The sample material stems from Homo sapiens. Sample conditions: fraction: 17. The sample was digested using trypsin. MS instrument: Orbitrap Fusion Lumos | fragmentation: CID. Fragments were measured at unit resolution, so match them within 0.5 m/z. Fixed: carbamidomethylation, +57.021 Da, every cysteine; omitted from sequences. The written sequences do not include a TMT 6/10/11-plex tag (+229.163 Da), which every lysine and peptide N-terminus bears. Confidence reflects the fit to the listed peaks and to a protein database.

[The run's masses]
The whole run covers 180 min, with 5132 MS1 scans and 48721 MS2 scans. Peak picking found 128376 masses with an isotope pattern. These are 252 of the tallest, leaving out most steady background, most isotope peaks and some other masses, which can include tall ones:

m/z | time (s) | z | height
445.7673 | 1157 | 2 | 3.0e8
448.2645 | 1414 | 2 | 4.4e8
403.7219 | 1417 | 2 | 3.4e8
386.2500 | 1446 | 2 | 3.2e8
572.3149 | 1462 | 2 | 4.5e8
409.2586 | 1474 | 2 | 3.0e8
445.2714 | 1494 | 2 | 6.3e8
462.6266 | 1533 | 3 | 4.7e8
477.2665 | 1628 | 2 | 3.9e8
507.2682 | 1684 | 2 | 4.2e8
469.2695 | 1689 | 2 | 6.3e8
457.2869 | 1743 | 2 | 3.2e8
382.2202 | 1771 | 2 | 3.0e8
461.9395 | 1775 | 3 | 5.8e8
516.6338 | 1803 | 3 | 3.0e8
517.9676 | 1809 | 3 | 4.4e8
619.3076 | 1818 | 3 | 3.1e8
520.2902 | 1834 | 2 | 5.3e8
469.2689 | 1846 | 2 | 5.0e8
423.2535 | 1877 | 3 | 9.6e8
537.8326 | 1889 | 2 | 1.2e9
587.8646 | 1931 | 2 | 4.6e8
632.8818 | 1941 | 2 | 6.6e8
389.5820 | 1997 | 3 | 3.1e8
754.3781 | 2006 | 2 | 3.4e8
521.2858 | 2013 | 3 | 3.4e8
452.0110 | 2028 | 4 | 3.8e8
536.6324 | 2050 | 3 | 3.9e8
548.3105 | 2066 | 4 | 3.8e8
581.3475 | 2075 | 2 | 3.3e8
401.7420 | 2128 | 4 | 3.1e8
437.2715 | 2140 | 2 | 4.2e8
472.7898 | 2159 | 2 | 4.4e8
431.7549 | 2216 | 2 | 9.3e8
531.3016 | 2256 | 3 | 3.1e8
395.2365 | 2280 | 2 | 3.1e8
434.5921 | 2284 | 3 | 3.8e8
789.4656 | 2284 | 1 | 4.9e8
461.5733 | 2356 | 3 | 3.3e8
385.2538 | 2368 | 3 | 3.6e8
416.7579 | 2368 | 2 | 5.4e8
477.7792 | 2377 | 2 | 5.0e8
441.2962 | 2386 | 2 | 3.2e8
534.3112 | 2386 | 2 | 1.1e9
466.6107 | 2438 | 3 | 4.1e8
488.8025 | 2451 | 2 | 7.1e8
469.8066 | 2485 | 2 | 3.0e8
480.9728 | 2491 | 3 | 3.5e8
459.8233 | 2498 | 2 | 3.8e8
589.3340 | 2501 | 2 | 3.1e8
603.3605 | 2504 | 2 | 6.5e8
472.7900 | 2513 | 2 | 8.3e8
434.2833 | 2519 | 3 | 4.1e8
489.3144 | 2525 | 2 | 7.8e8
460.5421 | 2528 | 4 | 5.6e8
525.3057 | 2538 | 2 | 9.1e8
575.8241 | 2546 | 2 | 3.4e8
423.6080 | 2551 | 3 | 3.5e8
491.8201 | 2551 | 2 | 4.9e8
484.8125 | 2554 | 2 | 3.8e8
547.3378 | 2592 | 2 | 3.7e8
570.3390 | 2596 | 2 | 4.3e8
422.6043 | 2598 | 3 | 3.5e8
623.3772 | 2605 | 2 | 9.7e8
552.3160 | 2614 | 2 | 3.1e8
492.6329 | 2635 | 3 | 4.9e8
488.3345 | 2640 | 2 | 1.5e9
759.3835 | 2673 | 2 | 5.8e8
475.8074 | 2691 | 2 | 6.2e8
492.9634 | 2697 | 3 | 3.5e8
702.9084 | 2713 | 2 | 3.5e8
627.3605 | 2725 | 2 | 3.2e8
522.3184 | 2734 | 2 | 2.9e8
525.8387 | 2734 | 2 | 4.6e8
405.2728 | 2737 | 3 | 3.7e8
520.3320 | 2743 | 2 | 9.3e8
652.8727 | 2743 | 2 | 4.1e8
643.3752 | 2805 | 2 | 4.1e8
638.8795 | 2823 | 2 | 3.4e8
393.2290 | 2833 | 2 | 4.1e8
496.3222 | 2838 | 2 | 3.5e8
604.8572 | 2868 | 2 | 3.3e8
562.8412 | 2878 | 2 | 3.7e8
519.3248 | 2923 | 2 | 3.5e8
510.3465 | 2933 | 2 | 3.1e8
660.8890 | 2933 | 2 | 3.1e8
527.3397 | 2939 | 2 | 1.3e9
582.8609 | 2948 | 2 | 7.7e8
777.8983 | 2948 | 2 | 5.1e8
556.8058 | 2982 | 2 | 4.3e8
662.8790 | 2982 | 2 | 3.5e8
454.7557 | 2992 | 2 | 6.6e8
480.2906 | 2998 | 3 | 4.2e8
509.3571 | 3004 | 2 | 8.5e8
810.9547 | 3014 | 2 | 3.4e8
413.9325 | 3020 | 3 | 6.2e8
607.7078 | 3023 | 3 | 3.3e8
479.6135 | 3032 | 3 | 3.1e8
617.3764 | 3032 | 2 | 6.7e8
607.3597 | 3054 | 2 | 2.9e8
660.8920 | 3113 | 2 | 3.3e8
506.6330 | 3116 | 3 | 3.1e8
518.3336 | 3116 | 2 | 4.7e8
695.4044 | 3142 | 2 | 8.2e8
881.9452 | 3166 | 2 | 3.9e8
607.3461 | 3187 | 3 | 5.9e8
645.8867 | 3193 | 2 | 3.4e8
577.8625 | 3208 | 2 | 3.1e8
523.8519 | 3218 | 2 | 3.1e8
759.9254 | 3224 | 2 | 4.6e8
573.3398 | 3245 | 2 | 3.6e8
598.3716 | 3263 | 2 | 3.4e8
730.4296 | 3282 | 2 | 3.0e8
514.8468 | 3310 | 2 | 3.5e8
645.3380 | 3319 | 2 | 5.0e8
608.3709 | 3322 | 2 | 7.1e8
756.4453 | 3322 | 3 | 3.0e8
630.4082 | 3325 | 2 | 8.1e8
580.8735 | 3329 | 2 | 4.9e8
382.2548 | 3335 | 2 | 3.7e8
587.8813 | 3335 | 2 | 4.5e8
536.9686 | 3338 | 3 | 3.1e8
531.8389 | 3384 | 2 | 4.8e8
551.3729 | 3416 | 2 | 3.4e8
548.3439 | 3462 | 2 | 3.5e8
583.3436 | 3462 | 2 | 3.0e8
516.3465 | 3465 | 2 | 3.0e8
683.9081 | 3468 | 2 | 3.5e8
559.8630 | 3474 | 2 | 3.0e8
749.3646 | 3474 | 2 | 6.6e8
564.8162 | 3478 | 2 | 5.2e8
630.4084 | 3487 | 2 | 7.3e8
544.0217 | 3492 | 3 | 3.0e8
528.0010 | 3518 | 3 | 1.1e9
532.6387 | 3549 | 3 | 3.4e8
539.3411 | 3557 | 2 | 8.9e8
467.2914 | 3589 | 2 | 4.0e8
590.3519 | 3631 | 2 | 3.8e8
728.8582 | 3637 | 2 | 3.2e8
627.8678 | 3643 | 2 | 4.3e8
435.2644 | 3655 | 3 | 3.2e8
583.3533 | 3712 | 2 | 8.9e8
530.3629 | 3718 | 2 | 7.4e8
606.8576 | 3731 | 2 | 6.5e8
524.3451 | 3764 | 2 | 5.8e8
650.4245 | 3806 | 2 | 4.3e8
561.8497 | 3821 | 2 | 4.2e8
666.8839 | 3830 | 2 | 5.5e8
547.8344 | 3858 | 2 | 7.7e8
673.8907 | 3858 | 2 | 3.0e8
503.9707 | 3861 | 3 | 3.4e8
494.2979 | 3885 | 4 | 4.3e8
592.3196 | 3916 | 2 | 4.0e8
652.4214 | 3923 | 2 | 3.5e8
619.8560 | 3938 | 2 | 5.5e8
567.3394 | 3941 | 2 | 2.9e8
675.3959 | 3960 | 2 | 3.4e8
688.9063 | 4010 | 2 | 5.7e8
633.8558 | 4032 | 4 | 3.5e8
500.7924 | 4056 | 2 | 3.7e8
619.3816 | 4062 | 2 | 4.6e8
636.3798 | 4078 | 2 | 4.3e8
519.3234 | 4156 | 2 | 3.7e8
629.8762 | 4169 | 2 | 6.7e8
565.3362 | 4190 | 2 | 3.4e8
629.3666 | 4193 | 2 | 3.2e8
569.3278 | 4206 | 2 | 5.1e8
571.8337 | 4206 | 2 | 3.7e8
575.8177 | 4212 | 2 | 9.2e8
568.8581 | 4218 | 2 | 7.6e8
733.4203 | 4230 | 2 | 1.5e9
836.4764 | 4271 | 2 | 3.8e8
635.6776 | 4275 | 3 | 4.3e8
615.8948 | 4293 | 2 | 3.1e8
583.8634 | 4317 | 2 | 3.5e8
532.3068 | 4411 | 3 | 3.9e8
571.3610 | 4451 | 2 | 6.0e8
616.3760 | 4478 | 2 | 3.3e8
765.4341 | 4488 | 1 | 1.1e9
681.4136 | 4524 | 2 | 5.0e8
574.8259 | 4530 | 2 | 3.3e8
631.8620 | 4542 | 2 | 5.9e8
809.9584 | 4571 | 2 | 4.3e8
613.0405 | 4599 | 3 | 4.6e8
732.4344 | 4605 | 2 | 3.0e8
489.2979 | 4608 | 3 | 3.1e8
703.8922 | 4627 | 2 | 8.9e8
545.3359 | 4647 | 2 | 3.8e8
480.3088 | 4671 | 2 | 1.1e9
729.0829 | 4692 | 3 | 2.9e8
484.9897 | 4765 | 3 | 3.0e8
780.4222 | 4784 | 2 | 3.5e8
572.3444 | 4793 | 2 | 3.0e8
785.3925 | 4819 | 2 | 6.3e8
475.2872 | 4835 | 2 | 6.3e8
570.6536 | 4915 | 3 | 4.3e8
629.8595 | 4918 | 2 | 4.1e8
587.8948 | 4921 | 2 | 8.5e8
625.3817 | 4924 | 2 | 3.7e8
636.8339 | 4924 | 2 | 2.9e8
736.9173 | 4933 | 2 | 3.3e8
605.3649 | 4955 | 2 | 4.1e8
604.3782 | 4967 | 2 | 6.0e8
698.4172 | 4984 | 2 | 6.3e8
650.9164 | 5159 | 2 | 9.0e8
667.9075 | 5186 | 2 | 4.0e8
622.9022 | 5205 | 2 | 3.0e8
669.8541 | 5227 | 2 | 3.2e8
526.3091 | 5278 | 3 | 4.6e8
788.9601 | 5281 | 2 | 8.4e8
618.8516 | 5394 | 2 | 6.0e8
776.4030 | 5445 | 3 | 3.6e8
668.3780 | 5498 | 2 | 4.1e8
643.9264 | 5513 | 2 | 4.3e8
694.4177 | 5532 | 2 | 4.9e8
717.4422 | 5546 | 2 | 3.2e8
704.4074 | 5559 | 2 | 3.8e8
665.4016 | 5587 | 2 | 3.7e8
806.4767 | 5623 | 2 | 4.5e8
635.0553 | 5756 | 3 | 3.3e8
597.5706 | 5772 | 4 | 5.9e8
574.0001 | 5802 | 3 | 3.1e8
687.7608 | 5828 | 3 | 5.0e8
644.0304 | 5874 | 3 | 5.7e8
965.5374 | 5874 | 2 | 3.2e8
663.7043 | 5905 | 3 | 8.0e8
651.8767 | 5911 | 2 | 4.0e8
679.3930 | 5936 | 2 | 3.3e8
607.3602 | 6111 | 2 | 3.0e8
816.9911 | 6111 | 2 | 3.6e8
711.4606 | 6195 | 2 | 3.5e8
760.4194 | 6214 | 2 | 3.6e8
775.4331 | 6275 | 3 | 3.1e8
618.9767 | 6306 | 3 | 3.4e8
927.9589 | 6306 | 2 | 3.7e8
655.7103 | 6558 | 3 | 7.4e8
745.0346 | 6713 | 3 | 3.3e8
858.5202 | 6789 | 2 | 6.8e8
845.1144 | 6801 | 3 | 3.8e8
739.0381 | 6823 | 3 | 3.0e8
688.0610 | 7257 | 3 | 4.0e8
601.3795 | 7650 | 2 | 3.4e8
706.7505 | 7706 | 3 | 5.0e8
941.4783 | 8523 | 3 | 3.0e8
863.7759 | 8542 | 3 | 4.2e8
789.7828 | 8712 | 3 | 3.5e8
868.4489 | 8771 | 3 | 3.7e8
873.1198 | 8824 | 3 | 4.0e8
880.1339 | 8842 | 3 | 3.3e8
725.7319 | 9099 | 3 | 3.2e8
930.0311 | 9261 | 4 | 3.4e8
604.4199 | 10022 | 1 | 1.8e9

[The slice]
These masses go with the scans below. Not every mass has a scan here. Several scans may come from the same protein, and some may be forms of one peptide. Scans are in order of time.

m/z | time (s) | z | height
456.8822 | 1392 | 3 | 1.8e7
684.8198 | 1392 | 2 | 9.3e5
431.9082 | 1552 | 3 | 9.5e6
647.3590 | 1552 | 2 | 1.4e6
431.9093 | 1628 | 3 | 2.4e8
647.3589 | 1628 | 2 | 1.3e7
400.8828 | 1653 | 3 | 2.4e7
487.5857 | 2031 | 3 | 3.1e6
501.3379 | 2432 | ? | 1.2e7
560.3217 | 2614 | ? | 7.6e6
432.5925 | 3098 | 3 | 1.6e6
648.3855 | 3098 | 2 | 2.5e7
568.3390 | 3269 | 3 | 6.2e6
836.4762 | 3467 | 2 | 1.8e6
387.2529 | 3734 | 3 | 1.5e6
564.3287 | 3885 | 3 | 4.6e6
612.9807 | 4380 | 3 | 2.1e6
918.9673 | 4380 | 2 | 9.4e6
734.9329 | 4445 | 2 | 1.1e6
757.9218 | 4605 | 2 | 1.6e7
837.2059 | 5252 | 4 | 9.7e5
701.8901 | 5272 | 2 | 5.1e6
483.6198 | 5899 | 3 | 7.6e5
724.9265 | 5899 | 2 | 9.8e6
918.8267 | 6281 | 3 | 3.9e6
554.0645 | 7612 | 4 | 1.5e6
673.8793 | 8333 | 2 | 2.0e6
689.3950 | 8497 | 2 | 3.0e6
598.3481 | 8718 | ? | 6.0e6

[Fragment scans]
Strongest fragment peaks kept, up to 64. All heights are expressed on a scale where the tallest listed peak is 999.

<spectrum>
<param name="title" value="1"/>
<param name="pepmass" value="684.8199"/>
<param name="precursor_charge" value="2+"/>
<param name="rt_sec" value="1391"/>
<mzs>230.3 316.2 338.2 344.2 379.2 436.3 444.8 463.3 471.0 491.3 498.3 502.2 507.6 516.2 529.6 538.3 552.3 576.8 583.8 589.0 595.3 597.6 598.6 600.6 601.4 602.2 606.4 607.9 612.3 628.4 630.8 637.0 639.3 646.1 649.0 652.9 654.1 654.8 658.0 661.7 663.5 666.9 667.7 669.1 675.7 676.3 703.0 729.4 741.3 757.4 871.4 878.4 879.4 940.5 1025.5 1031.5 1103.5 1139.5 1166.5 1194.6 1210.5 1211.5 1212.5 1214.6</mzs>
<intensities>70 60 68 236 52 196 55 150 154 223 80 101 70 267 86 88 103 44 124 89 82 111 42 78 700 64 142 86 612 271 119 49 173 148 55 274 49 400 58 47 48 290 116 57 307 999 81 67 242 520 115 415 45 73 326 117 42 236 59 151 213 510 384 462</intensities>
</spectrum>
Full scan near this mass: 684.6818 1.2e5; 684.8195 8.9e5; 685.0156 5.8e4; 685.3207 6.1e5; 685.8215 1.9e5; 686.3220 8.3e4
Top hit: NFHENCYR
Reliability: 99%
Not ruled out: none
Peak annotations: 338.2: y2; 498.3: y3; 612.3: y4; 741.3: y5; 878.4: y6; 1025.5: y7; 344.2: b1; 491.3: b2; 628.4: b3; 757.4: b4; 871.4: b5; 436.3: b5²⁺; 1031.5: b6; 1194.6: b7; 595.3: y4-NH3; 316.2: a1; 463.3: a2; 729.4: a4; 1166.5: a7; 675.7: prec-H2O²⁺; 879.4: y6 iso1

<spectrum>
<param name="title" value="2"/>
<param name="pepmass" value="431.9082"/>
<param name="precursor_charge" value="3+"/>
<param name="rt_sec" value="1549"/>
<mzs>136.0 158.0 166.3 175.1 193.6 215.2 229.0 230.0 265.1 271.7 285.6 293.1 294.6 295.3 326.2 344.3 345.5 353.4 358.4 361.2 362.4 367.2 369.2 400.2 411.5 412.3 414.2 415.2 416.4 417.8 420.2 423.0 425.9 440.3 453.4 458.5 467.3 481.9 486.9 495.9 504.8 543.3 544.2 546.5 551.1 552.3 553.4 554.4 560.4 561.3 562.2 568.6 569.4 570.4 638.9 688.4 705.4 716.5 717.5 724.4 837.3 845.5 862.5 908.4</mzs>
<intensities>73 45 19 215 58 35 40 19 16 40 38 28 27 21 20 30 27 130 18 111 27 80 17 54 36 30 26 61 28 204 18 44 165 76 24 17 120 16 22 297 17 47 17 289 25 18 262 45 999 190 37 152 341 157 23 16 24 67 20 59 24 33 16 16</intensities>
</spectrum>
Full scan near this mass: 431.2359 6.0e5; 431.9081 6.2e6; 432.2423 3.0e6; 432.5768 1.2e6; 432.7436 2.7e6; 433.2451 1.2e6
Top hit: RALYEAGER
Reliability: 99%
Not ruled out: none
Peak annotations: 175.1: y1; 361.2: y3; 724.4: y6; 908.4: y8; 193.6: b1²⁺; 367.2: b4²⁺; 862.5: b5; 467.3: b6²⁺; 495.9: b7²⁺; 560.4: b8²⁺; 158.0: y1-NH3; 414.2: y4-H2O; 415.2: y4-NH3; 543.3: y5-H2O; 440.3: b2-NH3; 553.4: b3-NH3; 845.5: b5-NH3; 425.9: prec-H2O³⁺; 136.0: Imm-Y; 544.2: y5-H2O iso1; 554.4: b3-NH3 iso1

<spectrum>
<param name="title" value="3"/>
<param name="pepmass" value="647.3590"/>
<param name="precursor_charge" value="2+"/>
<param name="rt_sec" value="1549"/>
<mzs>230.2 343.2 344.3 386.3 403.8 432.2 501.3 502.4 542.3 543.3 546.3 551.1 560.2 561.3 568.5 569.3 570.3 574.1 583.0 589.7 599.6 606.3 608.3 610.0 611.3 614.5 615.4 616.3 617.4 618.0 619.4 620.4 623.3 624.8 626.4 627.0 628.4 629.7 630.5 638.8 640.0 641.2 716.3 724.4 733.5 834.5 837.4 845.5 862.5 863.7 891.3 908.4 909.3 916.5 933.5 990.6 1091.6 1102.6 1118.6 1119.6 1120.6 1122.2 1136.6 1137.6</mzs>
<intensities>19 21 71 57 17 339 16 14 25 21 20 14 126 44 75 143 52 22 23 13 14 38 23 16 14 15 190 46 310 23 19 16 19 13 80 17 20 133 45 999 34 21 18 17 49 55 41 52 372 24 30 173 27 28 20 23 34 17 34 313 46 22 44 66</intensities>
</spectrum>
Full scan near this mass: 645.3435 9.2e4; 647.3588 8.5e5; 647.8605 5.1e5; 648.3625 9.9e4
Same neutral mass as scan 2, in a different charge state and at about the same time. Recurring here: scan 2's b5, b8²⁺ and y8.
Top hit: RALYEAGER
Reliability: 99%
Not ruled out: none
Peak annotations: 432.2: y4; 837.4: y7; 908.4: y8; 386.3: b1; 733.5: b4; 862.5: b5; 933.5: b6; 990.6: b7; 1119.6: b8; 560.2: b8²⁺; 343.2: y3-H2O; 344.3: y3-NH3; 845.5: b5-NH3; 916.5: b6-NH3; 834.5: a5; 1091.6: a8; 638.8: prec-H2O²⁺; 863.7: b5 iso1; 909.3: y8 iso1; 1120.6: b8 iso1

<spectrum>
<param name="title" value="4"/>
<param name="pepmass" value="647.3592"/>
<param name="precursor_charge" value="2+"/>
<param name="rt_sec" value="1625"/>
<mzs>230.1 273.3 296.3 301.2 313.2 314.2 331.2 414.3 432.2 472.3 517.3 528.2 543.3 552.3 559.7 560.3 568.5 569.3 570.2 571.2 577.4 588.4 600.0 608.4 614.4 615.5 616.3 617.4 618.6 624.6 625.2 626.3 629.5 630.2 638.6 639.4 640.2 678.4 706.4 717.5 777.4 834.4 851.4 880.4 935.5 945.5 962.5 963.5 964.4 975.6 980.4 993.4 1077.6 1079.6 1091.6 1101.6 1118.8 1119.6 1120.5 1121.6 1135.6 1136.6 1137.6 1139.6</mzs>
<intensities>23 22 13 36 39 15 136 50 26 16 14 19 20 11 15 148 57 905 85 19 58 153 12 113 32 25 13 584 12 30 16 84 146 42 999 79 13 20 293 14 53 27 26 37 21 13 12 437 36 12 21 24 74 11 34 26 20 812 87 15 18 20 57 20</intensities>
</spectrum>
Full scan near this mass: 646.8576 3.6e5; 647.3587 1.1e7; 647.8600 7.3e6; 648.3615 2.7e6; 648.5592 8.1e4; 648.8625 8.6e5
Top hit: ALYEAGERR
Reliability: 99%
Not ruled out: none
Peak annotations: 331.2: y2; 588.4: y5; 880.4: y7; 993.4: y8; 301.2: b1; 414.3: b2; 577.4: b3; 706.4: b4; 777.4: b5; 834.4: b6; 963.5: b7; 1119.6: b8; 313.2: y2-H2O; 945.5: b7-H2O; 1101.6: b8-H2O; 273.3: a1; 678.4: a4; 935.5: a7; 1091.6: a8; 560.3: b8²⁺ or b3-NH3; 638.6: prec-H2O²⁺; 964.4: b7 iso1; 1120.5: b8 iso1

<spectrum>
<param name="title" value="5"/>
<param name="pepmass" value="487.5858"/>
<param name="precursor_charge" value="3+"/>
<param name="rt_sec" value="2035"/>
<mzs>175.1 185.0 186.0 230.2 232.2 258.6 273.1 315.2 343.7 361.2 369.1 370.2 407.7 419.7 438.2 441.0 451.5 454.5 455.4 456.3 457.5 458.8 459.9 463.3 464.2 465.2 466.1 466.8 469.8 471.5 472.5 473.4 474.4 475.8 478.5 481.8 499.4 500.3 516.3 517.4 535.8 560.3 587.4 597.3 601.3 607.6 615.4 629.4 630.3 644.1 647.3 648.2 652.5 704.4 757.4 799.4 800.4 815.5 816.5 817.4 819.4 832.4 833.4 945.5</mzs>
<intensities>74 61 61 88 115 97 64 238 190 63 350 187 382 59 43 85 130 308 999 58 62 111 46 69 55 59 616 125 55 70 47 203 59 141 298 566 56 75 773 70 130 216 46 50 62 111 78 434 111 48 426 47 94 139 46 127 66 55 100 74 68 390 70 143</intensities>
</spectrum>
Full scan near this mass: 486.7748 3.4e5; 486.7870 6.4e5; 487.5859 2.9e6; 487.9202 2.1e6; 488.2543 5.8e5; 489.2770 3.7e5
Top hit: GSDASGQLFHGR
Reliability: 99%
Not ruled out: none
Peak annotations: 175.1: y1; 232.2: y2; 369.1: y3; 516.3: y4; 258.6: y4²⁺; 629.4: y5; 315.2: y5²⁺; 757.4: y6; 451.5: y8²⁺; 560.3: b4; 647.3: b5; 704.4: b6; 832.4: b7; 945.5: b8; 473.4: b8²⁺; 615.4: b10²⁺; 343.7: b6-H2O²⁺; 407.7: y7²⁺ or b7-H2O²⁺; 535.8: y10-NH3²⁺ or y10-H2O²⁺; 481.8: prec-H2O³⁺; 517.4: y4 iso1; 630.3: y5 iso1; 648.2: b5 iso1; 833.4: b7 iso1

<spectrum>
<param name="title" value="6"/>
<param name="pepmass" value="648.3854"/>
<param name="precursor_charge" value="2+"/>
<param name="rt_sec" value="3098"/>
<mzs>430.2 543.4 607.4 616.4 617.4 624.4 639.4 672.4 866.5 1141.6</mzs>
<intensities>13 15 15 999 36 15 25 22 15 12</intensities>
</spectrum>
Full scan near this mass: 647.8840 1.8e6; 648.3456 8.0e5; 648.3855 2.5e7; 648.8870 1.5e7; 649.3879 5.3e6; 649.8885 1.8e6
Top hit: SIIETM[+15.9949]K
Reliability: 90%
Not ruled out: none
Peak annotations: 624.4: y3; 866.5: y5; 543.4: b3; 672.4: b4; 639.4: prec-H2O²⁺

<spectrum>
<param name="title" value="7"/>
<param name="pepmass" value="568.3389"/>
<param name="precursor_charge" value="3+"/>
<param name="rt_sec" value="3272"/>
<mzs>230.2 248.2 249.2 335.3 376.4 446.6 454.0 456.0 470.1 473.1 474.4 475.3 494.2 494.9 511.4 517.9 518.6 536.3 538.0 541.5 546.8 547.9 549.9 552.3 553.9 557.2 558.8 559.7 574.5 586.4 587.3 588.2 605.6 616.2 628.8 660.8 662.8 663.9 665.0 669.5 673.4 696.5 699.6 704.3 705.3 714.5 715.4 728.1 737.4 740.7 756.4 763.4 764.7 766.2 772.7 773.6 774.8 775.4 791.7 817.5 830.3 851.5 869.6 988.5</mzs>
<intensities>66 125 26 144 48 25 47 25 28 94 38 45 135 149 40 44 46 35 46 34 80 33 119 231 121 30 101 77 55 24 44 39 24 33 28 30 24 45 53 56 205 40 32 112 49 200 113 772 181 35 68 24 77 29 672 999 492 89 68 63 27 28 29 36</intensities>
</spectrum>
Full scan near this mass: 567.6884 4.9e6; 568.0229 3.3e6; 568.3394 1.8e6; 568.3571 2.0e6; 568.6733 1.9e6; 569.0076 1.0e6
Top hit: GCGTVLLSGPRK
Reliability: 95%
Not ruled out: none
Peak annotations: 773.6: y5; 549.9: y8²⁺; 473.1: y11³⁺; 704.3: b5; 817.5: b6; 587.3: b4-H2O; 705.3: b5 iso1; 774.8: y5 iso1

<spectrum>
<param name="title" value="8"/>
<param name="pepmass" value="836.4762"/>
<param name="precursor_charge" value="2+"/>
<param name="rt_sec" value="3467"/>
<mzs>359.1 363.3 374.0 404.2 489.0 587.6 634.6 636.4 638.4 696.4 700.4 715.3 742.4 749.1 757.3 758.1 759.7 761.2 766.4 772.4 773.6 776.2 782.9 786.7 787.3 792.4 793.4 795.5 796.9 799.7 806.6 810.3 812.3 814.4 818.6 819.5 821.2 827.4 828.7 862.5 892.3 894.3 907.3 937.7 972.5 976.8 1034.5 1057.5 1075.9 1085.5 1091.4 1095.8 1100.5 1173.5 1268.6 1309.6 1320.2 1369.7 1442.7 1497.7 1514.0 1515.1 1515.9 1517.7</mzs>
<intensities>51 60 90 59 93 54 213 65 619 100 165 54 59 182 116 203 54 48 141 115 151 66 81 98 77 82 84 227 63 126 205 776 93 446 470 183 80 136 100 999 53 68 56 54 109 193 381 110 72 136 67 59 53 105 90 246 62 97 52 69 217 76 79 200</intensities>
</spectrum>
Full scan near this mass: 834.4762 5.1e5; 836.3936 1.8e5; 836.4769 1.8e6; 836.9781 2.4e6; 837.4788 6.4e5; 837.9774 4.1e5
Top hit: KIFEYETQR
Reliability: 90%
Not ruled out: none
Peak annotations: 404.2: y3; 696.4: y5; 972.5: y7; 1085.5: y8; 700.4: b2; 976.8: b4; 489.0: b4²⁺; 1268.6: b6; 1369.7: b7; 1497.7: b8; 827.4: prec-H2O²⁺

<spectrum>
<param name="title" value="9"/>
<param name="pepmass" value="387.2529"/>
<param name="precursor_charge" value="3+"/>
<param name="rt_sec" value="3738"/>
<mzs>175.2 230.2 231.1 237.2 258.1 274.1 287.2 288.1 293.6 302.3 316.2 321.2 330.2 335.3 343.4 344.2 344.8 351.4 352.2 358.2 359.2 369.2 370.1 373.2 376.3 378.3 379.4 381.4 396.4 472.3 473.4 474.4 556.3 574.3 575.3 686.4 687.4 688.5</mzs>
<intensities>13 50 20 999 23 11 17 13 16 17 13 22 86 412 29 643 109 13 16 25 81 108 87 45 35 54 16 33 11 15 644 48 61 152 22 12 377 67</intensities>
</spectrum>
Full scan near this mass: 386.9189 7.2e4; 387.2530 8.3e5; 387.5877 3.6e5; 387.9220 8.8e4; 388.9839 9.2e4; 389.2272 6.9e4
Top hit: SLGSLPK
Reliability: 60%
Not ruled out: none
Peak annotations: 376.3: y1; 473.4: y2; 237.2: y2²⁺; 574.3: b4; 687.4: b5; 344.2: b5²⁺; 358.2: y1-H2O; 359.2: y1-NH3; 556.3: b4-H2O; 335.3: b5-H2O²⁺; 381.4: prec-H2O³⁺; 474.4: y2 iso1; 575.3: b4 iso1; 688.5: b5 iso1

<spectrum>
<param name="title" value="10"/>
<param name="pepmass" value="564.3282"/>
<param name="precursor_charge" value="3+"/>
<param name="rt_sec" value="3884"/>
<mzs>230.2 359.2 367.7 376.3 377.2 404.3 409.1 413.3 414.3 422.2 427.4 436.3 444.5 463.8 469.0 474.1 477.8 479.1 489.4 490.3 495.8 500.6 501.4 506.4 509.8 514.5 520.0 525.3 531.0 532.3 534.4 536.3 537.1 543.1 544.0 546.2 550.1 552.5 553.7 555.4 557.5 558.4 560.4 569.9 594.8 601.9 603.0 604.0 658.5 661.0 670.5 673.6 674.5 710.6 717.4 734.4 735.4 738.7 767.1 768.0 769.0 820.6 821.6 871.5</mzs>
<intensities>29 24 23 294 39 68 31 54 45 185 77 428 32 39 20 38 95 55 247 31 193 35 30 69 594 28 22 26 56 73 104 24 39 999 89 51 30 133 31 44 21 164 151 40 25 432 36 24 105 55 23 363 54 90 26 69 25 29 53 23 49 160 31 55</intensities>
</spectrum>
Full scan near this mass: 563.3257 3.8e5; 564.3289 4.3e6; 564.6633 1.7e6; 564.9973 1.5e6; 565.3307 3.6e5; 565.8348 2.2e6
Top hit: QM[+15.9949]QTHFLALK
Reliability: 99%
Not ruled out: none
Peak annotations: 376.3: y1; 489.4: y2; 560.4: y3; 673.6: y4; 820.6: y5; 734.4: b4; 871.5: b5; 436.3: b5²⁺; 509.8: b6²⁺; 601.9: b8²⁺; 658.5: b9²⁺ or y9-H2O²⁺; 558.4: prec-H2O³⁺; 377.2: y1 iso1; 490.3: y2 iso1; 674.5: y4 iso1; 735.4: b4 iso1; 821.6: y5 iso1

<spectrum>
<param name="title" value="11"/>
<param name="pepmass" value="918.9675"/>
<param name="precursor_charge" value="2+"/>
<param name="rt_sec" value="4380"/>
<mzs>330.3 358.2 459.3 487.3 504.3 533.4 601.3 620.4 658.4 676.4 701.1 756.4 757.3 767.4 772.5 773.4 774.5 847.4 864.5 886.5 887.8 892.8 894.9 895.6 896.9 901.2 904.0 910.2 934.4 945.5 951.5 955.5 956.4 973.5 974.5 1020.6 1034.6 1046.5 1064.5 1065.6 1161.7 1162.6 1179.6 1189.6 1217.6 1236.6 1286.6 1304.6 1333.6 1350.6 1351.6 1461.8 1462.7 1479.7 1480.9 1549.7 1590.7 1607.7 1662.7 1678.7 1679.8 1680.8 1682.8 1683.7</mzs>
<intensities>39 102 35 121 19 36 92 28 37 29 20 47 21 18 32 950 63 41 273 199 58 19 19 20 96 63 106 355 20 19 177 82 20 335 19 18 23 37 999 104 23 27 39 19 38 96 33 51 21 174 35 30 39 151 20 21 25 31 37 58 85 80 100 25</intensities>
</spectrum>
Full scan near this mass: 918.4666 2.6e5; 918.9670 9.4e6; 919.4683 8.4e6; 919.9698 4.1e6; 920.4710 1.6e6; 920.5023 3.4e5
Top hit: QENGDLSPFSGTSLR
Reliability: 99%
Not ruled out: none
Peak annotations: 533.4: y5; 620.4: y6; 767.4: y7; 864.5: y8; 951.5: y9; 1064.5: y10; 1179.6: y11; 1236.6: y12; 1350.6: y13; 1479.7: y14; 358.2: b1; 487.3: b2; 601.3: b3; 658.4: b4; 773.4: b5; 886.5: b6; 973.5: b7; 1217.6: b9; 1304.6: b10; 1549.7: b13; 1662.7: b14; 847.4: y8-NH3; 934.4: y9-NH3; 1046.5: y10-H2O; 1162.6: y11-NH3; 1461.8: y14-H2O; 756.4: b5-NH3; 955.5: b7-H2O; 1286.6: b10-H2O; 330.3: a1; 910.2: prec-H2O²⁺; 757.3: b5-NH3 iso1; 774.5: b5 iso1; 974.5: b7 iso1; 1065.6: y10 iso1; 1351.6: y13 iso1

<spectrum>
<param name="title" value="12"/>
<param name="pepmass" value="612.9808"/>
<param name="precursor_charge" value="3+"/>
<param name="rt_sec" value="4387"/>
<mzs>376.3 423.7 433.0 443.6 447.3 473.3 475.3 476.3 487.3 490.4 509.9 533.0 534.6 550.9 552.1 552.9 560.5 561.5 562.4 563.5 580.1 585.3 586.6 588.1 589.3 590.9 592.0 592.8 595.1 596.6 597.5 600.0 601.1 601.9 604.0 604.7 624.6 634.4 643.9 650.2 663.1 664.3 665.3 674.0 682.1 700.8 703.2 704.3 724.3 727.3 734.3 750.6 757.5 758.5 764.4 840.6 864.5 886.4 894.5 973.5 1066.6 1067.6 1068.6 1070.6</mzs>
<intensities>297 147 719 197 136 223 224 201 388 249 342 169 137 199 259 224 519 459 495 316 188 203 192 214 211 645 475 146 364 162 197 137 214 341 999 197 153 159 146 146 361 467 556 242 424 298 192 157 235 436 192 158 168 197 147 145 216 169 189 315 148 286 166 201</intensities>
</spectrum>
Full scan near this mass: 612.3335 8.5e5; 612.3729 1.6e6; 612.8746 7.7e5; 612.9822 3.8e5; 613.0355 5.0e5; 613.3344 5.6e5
Same neutral mass as scan 11, at another charge and at about the same time. The peaks in common include that scan's b6, b7 and y8.
Top hit: QENGDLSPFSGTSLR
Reliability: 90%
Not ruled out: none
Peak annotations: 864.5: y8; 433.0: y8²⁺; 533.0: y10²⁺; 886.4: b6; 973.5: b7; 1070.6: b8; 487.3: b2 or b7²⁺

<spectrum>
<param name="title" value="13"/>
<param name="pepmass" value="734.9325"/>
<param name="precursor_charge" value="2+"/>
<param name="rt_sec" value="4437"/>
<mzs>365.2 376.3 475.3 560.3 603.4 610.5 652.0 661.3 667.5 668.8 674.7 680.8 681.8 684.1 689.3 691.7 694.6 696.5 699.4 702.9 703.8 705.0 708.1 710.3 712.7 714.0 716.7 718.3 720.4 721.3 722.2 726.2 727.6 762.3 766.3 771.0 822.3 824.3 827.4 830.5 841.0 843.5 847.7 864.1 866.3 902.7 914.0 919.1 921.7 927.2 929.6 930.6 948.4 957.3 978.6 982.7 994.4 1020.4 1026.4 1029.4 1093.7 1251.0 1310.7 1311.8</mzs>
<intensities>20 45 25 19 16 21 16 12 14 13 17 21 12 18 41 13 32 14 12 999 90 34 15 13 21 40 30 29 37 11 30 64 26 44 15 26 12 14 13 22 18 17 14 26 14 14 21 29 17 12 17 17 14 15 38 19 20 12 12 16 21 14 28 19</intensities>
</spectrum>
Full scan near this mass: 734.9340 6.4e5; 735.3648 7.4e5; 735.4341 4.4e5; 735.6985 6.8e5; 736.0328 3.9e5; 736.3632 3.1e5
Top hit: YM[+15.9949]VNLQVK
Reliability: 90%
Not ruled out: none
Peak annotations: 376.3: y1; 475.3: y2; 830.5: y5; 994.4: b6; 1093.7: b7

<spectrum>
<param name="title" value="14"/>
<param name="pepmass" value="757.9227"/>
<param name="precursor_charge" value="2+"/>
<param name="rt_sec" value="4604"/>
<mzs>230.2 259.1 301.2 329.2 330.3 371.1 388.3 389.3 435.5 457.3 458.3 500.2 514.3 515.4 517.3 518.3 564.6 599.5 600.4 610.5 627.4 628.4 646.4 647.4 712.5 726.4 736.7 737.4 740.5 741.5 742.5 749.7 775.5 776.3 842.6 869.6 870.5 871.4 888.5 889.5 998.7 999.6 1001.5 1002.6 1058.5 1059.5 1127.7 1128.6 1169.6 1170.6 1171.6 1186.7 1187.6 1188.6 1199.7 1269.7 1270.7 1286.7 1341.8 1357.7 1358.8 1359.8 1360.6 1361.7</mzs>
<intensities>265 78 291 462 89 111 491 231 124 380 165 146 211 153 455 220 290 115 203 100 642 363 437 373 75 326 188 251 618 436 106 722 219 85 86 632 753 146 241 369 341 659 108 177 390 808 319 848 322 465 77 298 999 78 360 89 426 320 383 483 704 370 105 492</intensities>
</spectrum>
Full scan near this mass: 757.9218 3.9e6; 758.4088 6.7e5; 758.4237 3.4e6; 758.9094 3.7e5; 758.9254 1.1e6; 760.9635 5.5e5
Top hit: VQGLLEEEAAAR
Reliability: 99%
Not ruled out: none
Peak annotations: 388.3: y4; 517.3: y5; 646.4: y6; 775.5: y7; 888.5: y8; 1001.5: y9; 1058.5: y10; 1186.7: y11; 329.2: b1; 457.3: b2; 514.3: b3; 627.4: b4; 740.5: b5; 869.6: b6; 998.7: b7; 1127.7: b8; 1269.7: b10; 500.2: y5-NH3; 610.5: b4-NH3; 301.2: a1; 599.5: a4; 712.5: a5; 776.3: y7 iso1

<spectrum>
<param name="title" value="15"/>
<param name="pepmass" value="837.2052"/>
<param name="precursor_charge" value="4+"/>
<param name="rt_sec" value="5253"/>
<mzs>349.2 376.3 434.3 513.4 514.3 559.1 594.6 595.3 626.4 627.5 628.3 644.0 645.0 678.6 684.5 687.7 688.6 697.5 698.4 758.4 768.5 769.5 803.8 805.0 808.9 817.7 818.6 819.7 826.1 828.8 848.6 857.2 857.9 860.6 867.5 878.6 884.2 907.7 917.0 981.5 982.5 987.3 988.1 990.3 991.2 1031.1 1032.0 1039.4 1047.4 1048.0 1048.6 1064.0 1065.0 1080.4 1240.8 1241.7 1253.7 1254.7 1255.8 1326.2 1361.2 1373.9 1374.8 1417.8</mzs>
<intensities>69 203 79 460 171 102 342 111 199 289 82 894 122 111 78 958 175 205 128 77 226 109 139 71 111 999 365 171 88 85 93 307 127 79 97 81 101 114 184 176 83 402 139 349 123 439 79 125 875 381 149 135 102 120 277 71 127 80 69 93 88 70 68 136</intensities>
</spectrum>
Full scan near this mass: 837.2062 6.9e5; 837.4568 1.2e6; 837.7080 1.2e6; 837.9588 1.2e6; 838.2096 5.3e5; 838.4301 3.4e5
Top hit: SSKGGPGSAVSPYPTFNPSSDVAALHK
Reliability: 99%
Not ruled out: none
Peak annotations: 376.3: y1; 513.4: y2; 626.4: y3; 697.5: y4; 349.2: y4²⁺; 768.5: y5; 867.5: y6; 434.3: y6²⁺; 1253.7: y10; 627.5: y10²⁺; 684.5: y11²⁺; 857.2: y14²⁺; 987.3: y16²⁺; 1080.4: y18²⁺; 559.1: b8²⁺; 594.6: b9²⁺; 644.0: b10²⁺; 1373.9: b11; 817.7: b13²⁺; 917.0: b15²⁺; 990.3: b16²⁺; 1047.4: b17²⁺; 907.7: b15-H2O²⁺; 687.7: y17³⁺ or b11²⁺; 514.3: y2 iso1; 769.5: y5 iso1; 1254.7: y10 iso1; 1374.8: b11 iso1

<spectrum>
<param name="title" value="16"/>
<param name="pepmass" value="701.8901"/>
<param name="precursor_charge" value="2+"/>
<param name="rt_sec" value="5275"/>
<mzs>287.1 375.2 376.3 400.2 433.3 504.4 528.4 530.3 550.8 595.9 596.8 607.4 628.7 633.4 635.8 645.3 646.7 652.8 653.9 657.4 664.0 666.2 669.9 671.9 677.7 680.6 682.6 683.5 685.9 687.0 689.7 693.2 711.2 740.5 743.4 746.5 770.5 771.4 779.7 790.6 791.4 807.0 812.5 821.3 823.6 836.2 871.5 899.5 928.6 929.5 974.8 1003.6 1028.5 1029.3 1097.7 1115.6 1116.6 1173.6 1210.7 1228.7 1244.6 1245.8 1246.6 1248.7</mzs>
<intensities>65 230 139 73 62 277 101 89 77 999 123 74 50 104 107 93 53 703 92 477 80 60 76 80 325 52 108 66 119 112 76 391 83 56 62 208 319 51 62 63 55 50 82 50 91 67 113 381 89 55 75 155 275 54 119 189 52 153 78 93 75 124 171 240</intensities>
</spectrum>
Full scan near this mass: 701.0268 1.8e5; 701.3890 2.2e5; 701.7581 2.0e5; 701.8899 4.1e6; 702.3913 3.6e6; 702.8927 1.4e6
Top hit: GLQEIEESLR
Reliability: 99%
Not ruled out: none
Peak annotations: 375.2: y3; 504.4: y4; 633.4: y5; 746.5: y6; 1003.6: y8; 287.1: b1; 400.2: b2; 528.4: b3; 657.4: b4; 770.5: b5; 899.5: b6; 1028.5: b7; 1115.6: b8; 1228.7: b9; 1097.7: b8-H2O; 1210.7: b9-H2O; 871.5: a6; 693.2: prec-H2O²⁺; 771.4: b5 iso1; 1029.3: b7 iso1

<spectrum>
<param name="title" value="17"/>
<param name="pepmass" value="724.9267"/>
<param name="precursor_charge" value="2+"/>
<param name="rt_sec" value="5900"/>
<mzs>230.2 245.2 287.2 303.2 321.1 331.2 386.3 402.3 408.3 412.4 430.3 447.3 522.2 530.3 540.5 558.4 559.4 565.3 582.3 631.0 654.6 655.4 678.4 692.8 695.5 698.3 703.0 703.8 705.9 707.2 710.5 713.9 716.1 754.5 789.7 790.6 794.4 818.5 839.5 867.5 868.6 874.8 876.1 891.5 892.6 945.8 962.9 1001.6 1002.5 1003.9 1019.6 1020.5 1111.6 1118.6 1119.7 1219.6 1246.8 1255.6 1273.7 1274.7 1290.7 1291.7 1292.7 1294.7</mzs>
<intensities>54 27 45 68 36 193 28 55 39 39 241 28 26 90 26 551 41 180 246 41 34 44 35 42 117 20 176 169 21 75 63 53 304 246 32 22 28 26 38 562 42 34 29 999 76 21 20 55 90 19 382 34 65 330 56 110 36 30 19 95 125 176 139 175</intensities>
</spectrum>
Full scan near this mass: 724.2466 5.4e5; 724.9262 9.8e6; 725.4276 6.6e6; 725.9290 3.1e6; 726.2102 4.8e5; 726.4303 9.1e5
Top hit: TVQPVLPFYR
Reliability: 99%
Not ruled out: none
Peak annotations: 582.3: y4; 695.5: y5; 794.4: y6; 891.5: y7; 1019.6: y8; 1118.6: y9; 331.2: b1; 430.3: b2; 558.4: b3; 655.4: b4; 754.5: b5; 867.5: b6; 1111.6: b8; 1274.7: b9; 321.1: y2-NH3; 565.3: y4-NH3; 678.4: y5-NH3; 1001.6: y8-H2O; 1002.5: y8-NH3; 412.4: b2-H2O; 303.2: a1; 402.3: a2; 530.3: a3; 839.5: a6; 1246.8: a9; 716.1: prec-H2O²⁺; 559.4: b3 iso1; 868.6: b6 iso1; 892.6: y7 iso1; 1020.5: y8 iso1; 1119.7: y9 iso1

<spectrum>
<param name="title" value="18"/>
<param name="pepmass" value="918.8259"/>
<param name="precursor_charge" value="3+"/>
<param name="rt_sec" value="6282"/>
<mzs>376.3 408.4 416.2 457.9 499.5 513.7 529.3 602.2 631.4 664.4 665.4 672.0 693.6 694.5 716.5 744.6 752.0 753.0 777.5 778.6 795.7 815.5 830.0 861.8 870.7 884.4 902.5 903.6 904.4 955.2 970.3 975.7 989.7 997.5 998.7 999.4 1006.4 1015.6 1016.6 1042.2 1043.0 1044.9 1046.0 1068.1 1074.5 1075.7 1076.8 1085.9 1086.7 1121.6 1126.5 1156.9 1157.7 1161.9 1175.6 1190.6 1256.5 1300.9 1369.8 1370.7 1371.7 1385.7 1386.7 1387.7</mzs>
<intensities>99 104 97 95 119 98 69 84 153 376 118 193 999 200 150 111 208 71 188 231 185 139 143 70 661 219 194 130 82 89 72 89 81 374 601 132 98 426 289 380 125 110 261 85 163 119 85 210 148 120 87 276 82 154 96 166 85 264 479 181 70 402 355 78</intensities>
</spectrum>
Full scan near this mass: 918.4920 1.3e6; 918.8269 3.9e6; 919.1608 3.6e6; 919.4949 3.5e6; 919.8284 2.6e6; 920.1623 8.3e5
Top hit: ADQSLASLPSGLPITCHLCQK
Reliability: 99%
Not ruled out: none
Peak annotations: 376.3: y1; 664.4: y3; 777.5: y4; 457.9: y5²⁺; 1074.5: y6; 1175.6: y7; 1385.7: y9; 693.6: y9²⁺; 778.6: y11²⁺; 870.7: y13²⁺; 970.3: y15²⁺; 416.2: b2; 631.4: b4; 744.6: b5; 815.5: b6; 902.5: b7; 1015.6: b8; 1256.5: b11; 1369.8: b12; 989.7: b17²⁺; 1046.0: b18²⁺; 1190.6: b20²⁺; 884.4: b7-H2O; 716.5: a5; 665.4: y3 iso1; 903.6: b7 iso1; 1016.6: b8 iso1; 1075.7: y6 iso1; 1370.7: b12 iso1; 1386.7: y9 iso1

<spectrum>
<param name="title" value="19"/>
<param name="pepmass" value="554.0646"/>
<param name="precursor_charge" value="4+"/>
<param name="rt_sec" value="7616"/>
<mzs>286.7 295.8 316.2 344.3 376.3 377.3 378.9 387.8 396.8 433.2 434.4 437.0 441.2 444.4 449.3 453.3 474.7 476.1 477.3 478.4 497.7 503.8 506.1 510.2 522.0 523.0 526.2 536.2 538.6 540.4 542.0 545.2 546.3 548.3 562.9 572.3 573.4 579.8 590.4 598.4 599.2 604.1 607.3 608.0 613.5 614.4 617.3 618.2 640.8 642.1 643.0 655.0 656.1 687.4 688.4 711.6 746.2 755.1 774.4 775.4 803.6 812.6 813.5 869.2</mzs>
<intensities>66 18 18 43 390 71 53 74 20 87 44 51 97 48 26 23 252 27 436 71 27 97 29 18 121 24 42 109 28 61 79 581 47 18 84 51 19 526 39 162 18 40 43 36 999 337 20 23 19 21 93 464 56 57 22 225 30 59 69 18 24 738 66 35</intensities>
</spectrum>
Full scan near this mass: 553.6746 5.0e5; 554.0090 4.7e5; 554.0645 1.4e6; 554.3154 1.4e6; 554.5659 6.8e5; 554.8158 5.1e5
Top hit: no peptide assigned

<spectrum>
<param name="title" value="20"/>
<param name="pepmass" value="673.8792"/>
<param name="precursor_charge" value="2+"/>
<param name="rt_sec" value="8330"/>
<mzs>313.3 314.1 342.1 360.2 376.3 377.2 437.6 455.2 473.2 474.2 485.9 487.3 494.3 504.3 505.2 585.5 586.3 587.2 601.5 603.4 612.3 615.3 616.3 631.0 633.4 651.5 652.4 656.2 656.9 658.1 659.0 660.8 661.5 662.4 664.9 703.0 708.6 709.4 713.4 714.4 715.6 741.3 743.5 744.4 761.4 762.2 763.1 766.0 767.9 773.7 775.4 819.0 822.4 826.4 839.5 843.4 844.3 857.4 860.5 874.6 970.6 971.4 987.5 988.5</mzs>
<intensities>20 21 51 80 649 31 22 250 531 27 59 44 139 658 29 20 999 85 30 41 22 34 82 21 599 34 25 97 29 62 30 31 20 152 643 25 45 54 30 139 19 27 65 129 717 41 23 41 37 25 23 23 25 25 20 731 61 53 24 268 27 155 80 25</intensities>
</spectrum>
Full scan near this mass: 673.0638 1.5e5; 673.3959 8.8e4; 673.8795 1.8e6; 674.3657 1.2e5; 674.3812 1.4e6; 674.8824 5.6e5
Top hit: unassigned

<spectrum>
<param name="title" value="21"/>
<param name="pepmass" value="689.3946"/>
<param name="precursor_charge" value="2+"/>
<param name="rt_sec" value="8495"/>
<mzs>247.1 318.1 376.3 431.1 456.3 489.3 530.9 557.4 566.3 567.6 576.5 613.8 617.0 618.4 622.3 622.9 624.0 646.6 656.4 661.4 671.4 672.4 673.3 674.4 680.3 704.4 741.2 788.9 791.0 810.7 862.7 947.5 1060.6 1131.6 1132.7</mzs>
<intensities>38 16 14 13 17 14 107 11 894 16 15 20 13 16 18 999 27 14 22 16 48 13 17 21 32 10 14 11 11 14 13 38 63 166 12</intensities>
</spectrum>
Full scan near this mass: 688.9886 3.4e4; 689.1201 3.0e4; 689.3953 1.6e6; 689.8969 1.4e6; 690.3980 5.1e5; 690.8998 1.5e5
Top hit: ILTFDQLALD
Reliability: 90%
Not ruled out: none
Peak annotations: 247.1: y2; 318.1: y3; 674.4: y6; 947.5: b6; 1060.6: b7; 530.9: b7²⁺; 1131.6: b8; 656.4: y6-H2O; 680.3: prec-H2O²⁺; 1132.7: b8 iso1

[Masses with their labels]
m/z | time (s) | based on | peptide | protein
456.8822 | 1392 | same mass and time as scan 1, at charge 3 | NFHENCYR | FBLIM1
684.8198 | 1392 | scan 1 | NFHENCYR | FBLIM1
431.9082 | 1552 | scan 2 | RALYEAGER | ANXA1
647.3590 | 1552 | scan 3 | RALYEAGER | ANXA1
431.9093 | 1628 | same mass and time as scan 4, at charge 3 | ALYEAGERR | ANXA1
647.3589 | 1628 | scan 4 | ALYEAGERR | ANXA1
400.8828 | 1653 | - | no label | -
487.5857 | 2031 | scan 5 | GSDASGQLFHGR | PLCG1 (or a close relative)
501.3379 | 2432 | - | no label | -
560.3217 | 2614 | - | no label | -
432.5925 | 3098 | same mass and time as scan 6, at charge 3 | SIIETM[+15.9949]K | SH3KBP1
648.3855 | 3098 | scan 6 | SIIETM[+15.9949]K | SH3KBP1
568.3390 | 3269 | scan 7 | GCGTVLLSGPRK | RPL18
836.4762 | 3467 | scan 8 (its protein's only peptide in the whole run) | KIFEYETQR | EMD (rests on one peptide)
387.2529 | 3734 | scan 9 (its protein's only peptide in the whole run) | SLGSLPK (uncertain) | ELOA, if the peptide is right (rests on one peptide)
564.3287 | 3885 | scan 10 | QM[+15.9949]QTHFLALK | UACA
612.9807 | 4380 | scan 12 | QENGDLSPFSGTSLR | PLCG1
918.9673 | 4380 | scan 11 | QENGDLSPFSGTSLR | PLCG1
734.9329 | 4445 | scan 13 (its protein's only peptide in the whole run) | YM[+15.9949]VNLQVK | RHOD (rests on one peptide)
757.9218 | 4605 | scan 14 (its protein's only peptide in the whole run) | VQGLLEEEAAAR | SAMD1 (rests on one peptide)
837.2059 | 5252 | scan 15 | SSKGGPGSAVSPYPTFNPSSDVAALHK | ANXA1
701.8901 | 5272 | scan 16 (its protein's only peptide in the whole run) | GLQEIEESLR | MITD1 (rests on one peptide)
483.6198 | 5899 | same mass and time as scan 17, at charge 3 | TVQPVLPFYR | BNC1
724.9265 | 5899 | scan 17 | TVQPVLPFYR | BNC1
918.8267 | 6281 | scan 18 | ADQSLASLPSGLPITCHLCQK | BNC1
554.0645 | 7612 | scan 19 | no label | -
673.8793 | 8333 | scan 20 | no label | -
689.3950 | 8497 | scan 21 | ILTFDQLALD | RPL18
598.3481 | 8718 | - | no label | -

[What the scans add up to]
- Scans 2, 3, 4 and 15: 3 peptides of Annexin A1 (ANXA1, P04083). These scans cover residues 27-53 and 204-213 of its 346 residues.
- Scans 5, 11 and 12: 2 peptides of Isoform 2 of 1-phosphatidylinositol 4,5-bisphosphate phosphodiesterase gamma-1 (PLCG1, P19174-2). These scans cover residues 1216-1230 and 1233-1244 of its 1291 residues. 1 of the peptides could also come from a close relative.
- Scans 7 and 21: 2 peptides of Large ribosomal subunit protein eL18 (RPL18, Q07020). These scans cover residues 120-129 and 133-144 of its 188 residues.
- Scans 17 and 18: 2 peptides of Zinc finger protein basonuclin-1 (BNC1, Q01954). These scans cover residues 484-493 and 915-935 of its 994 residues.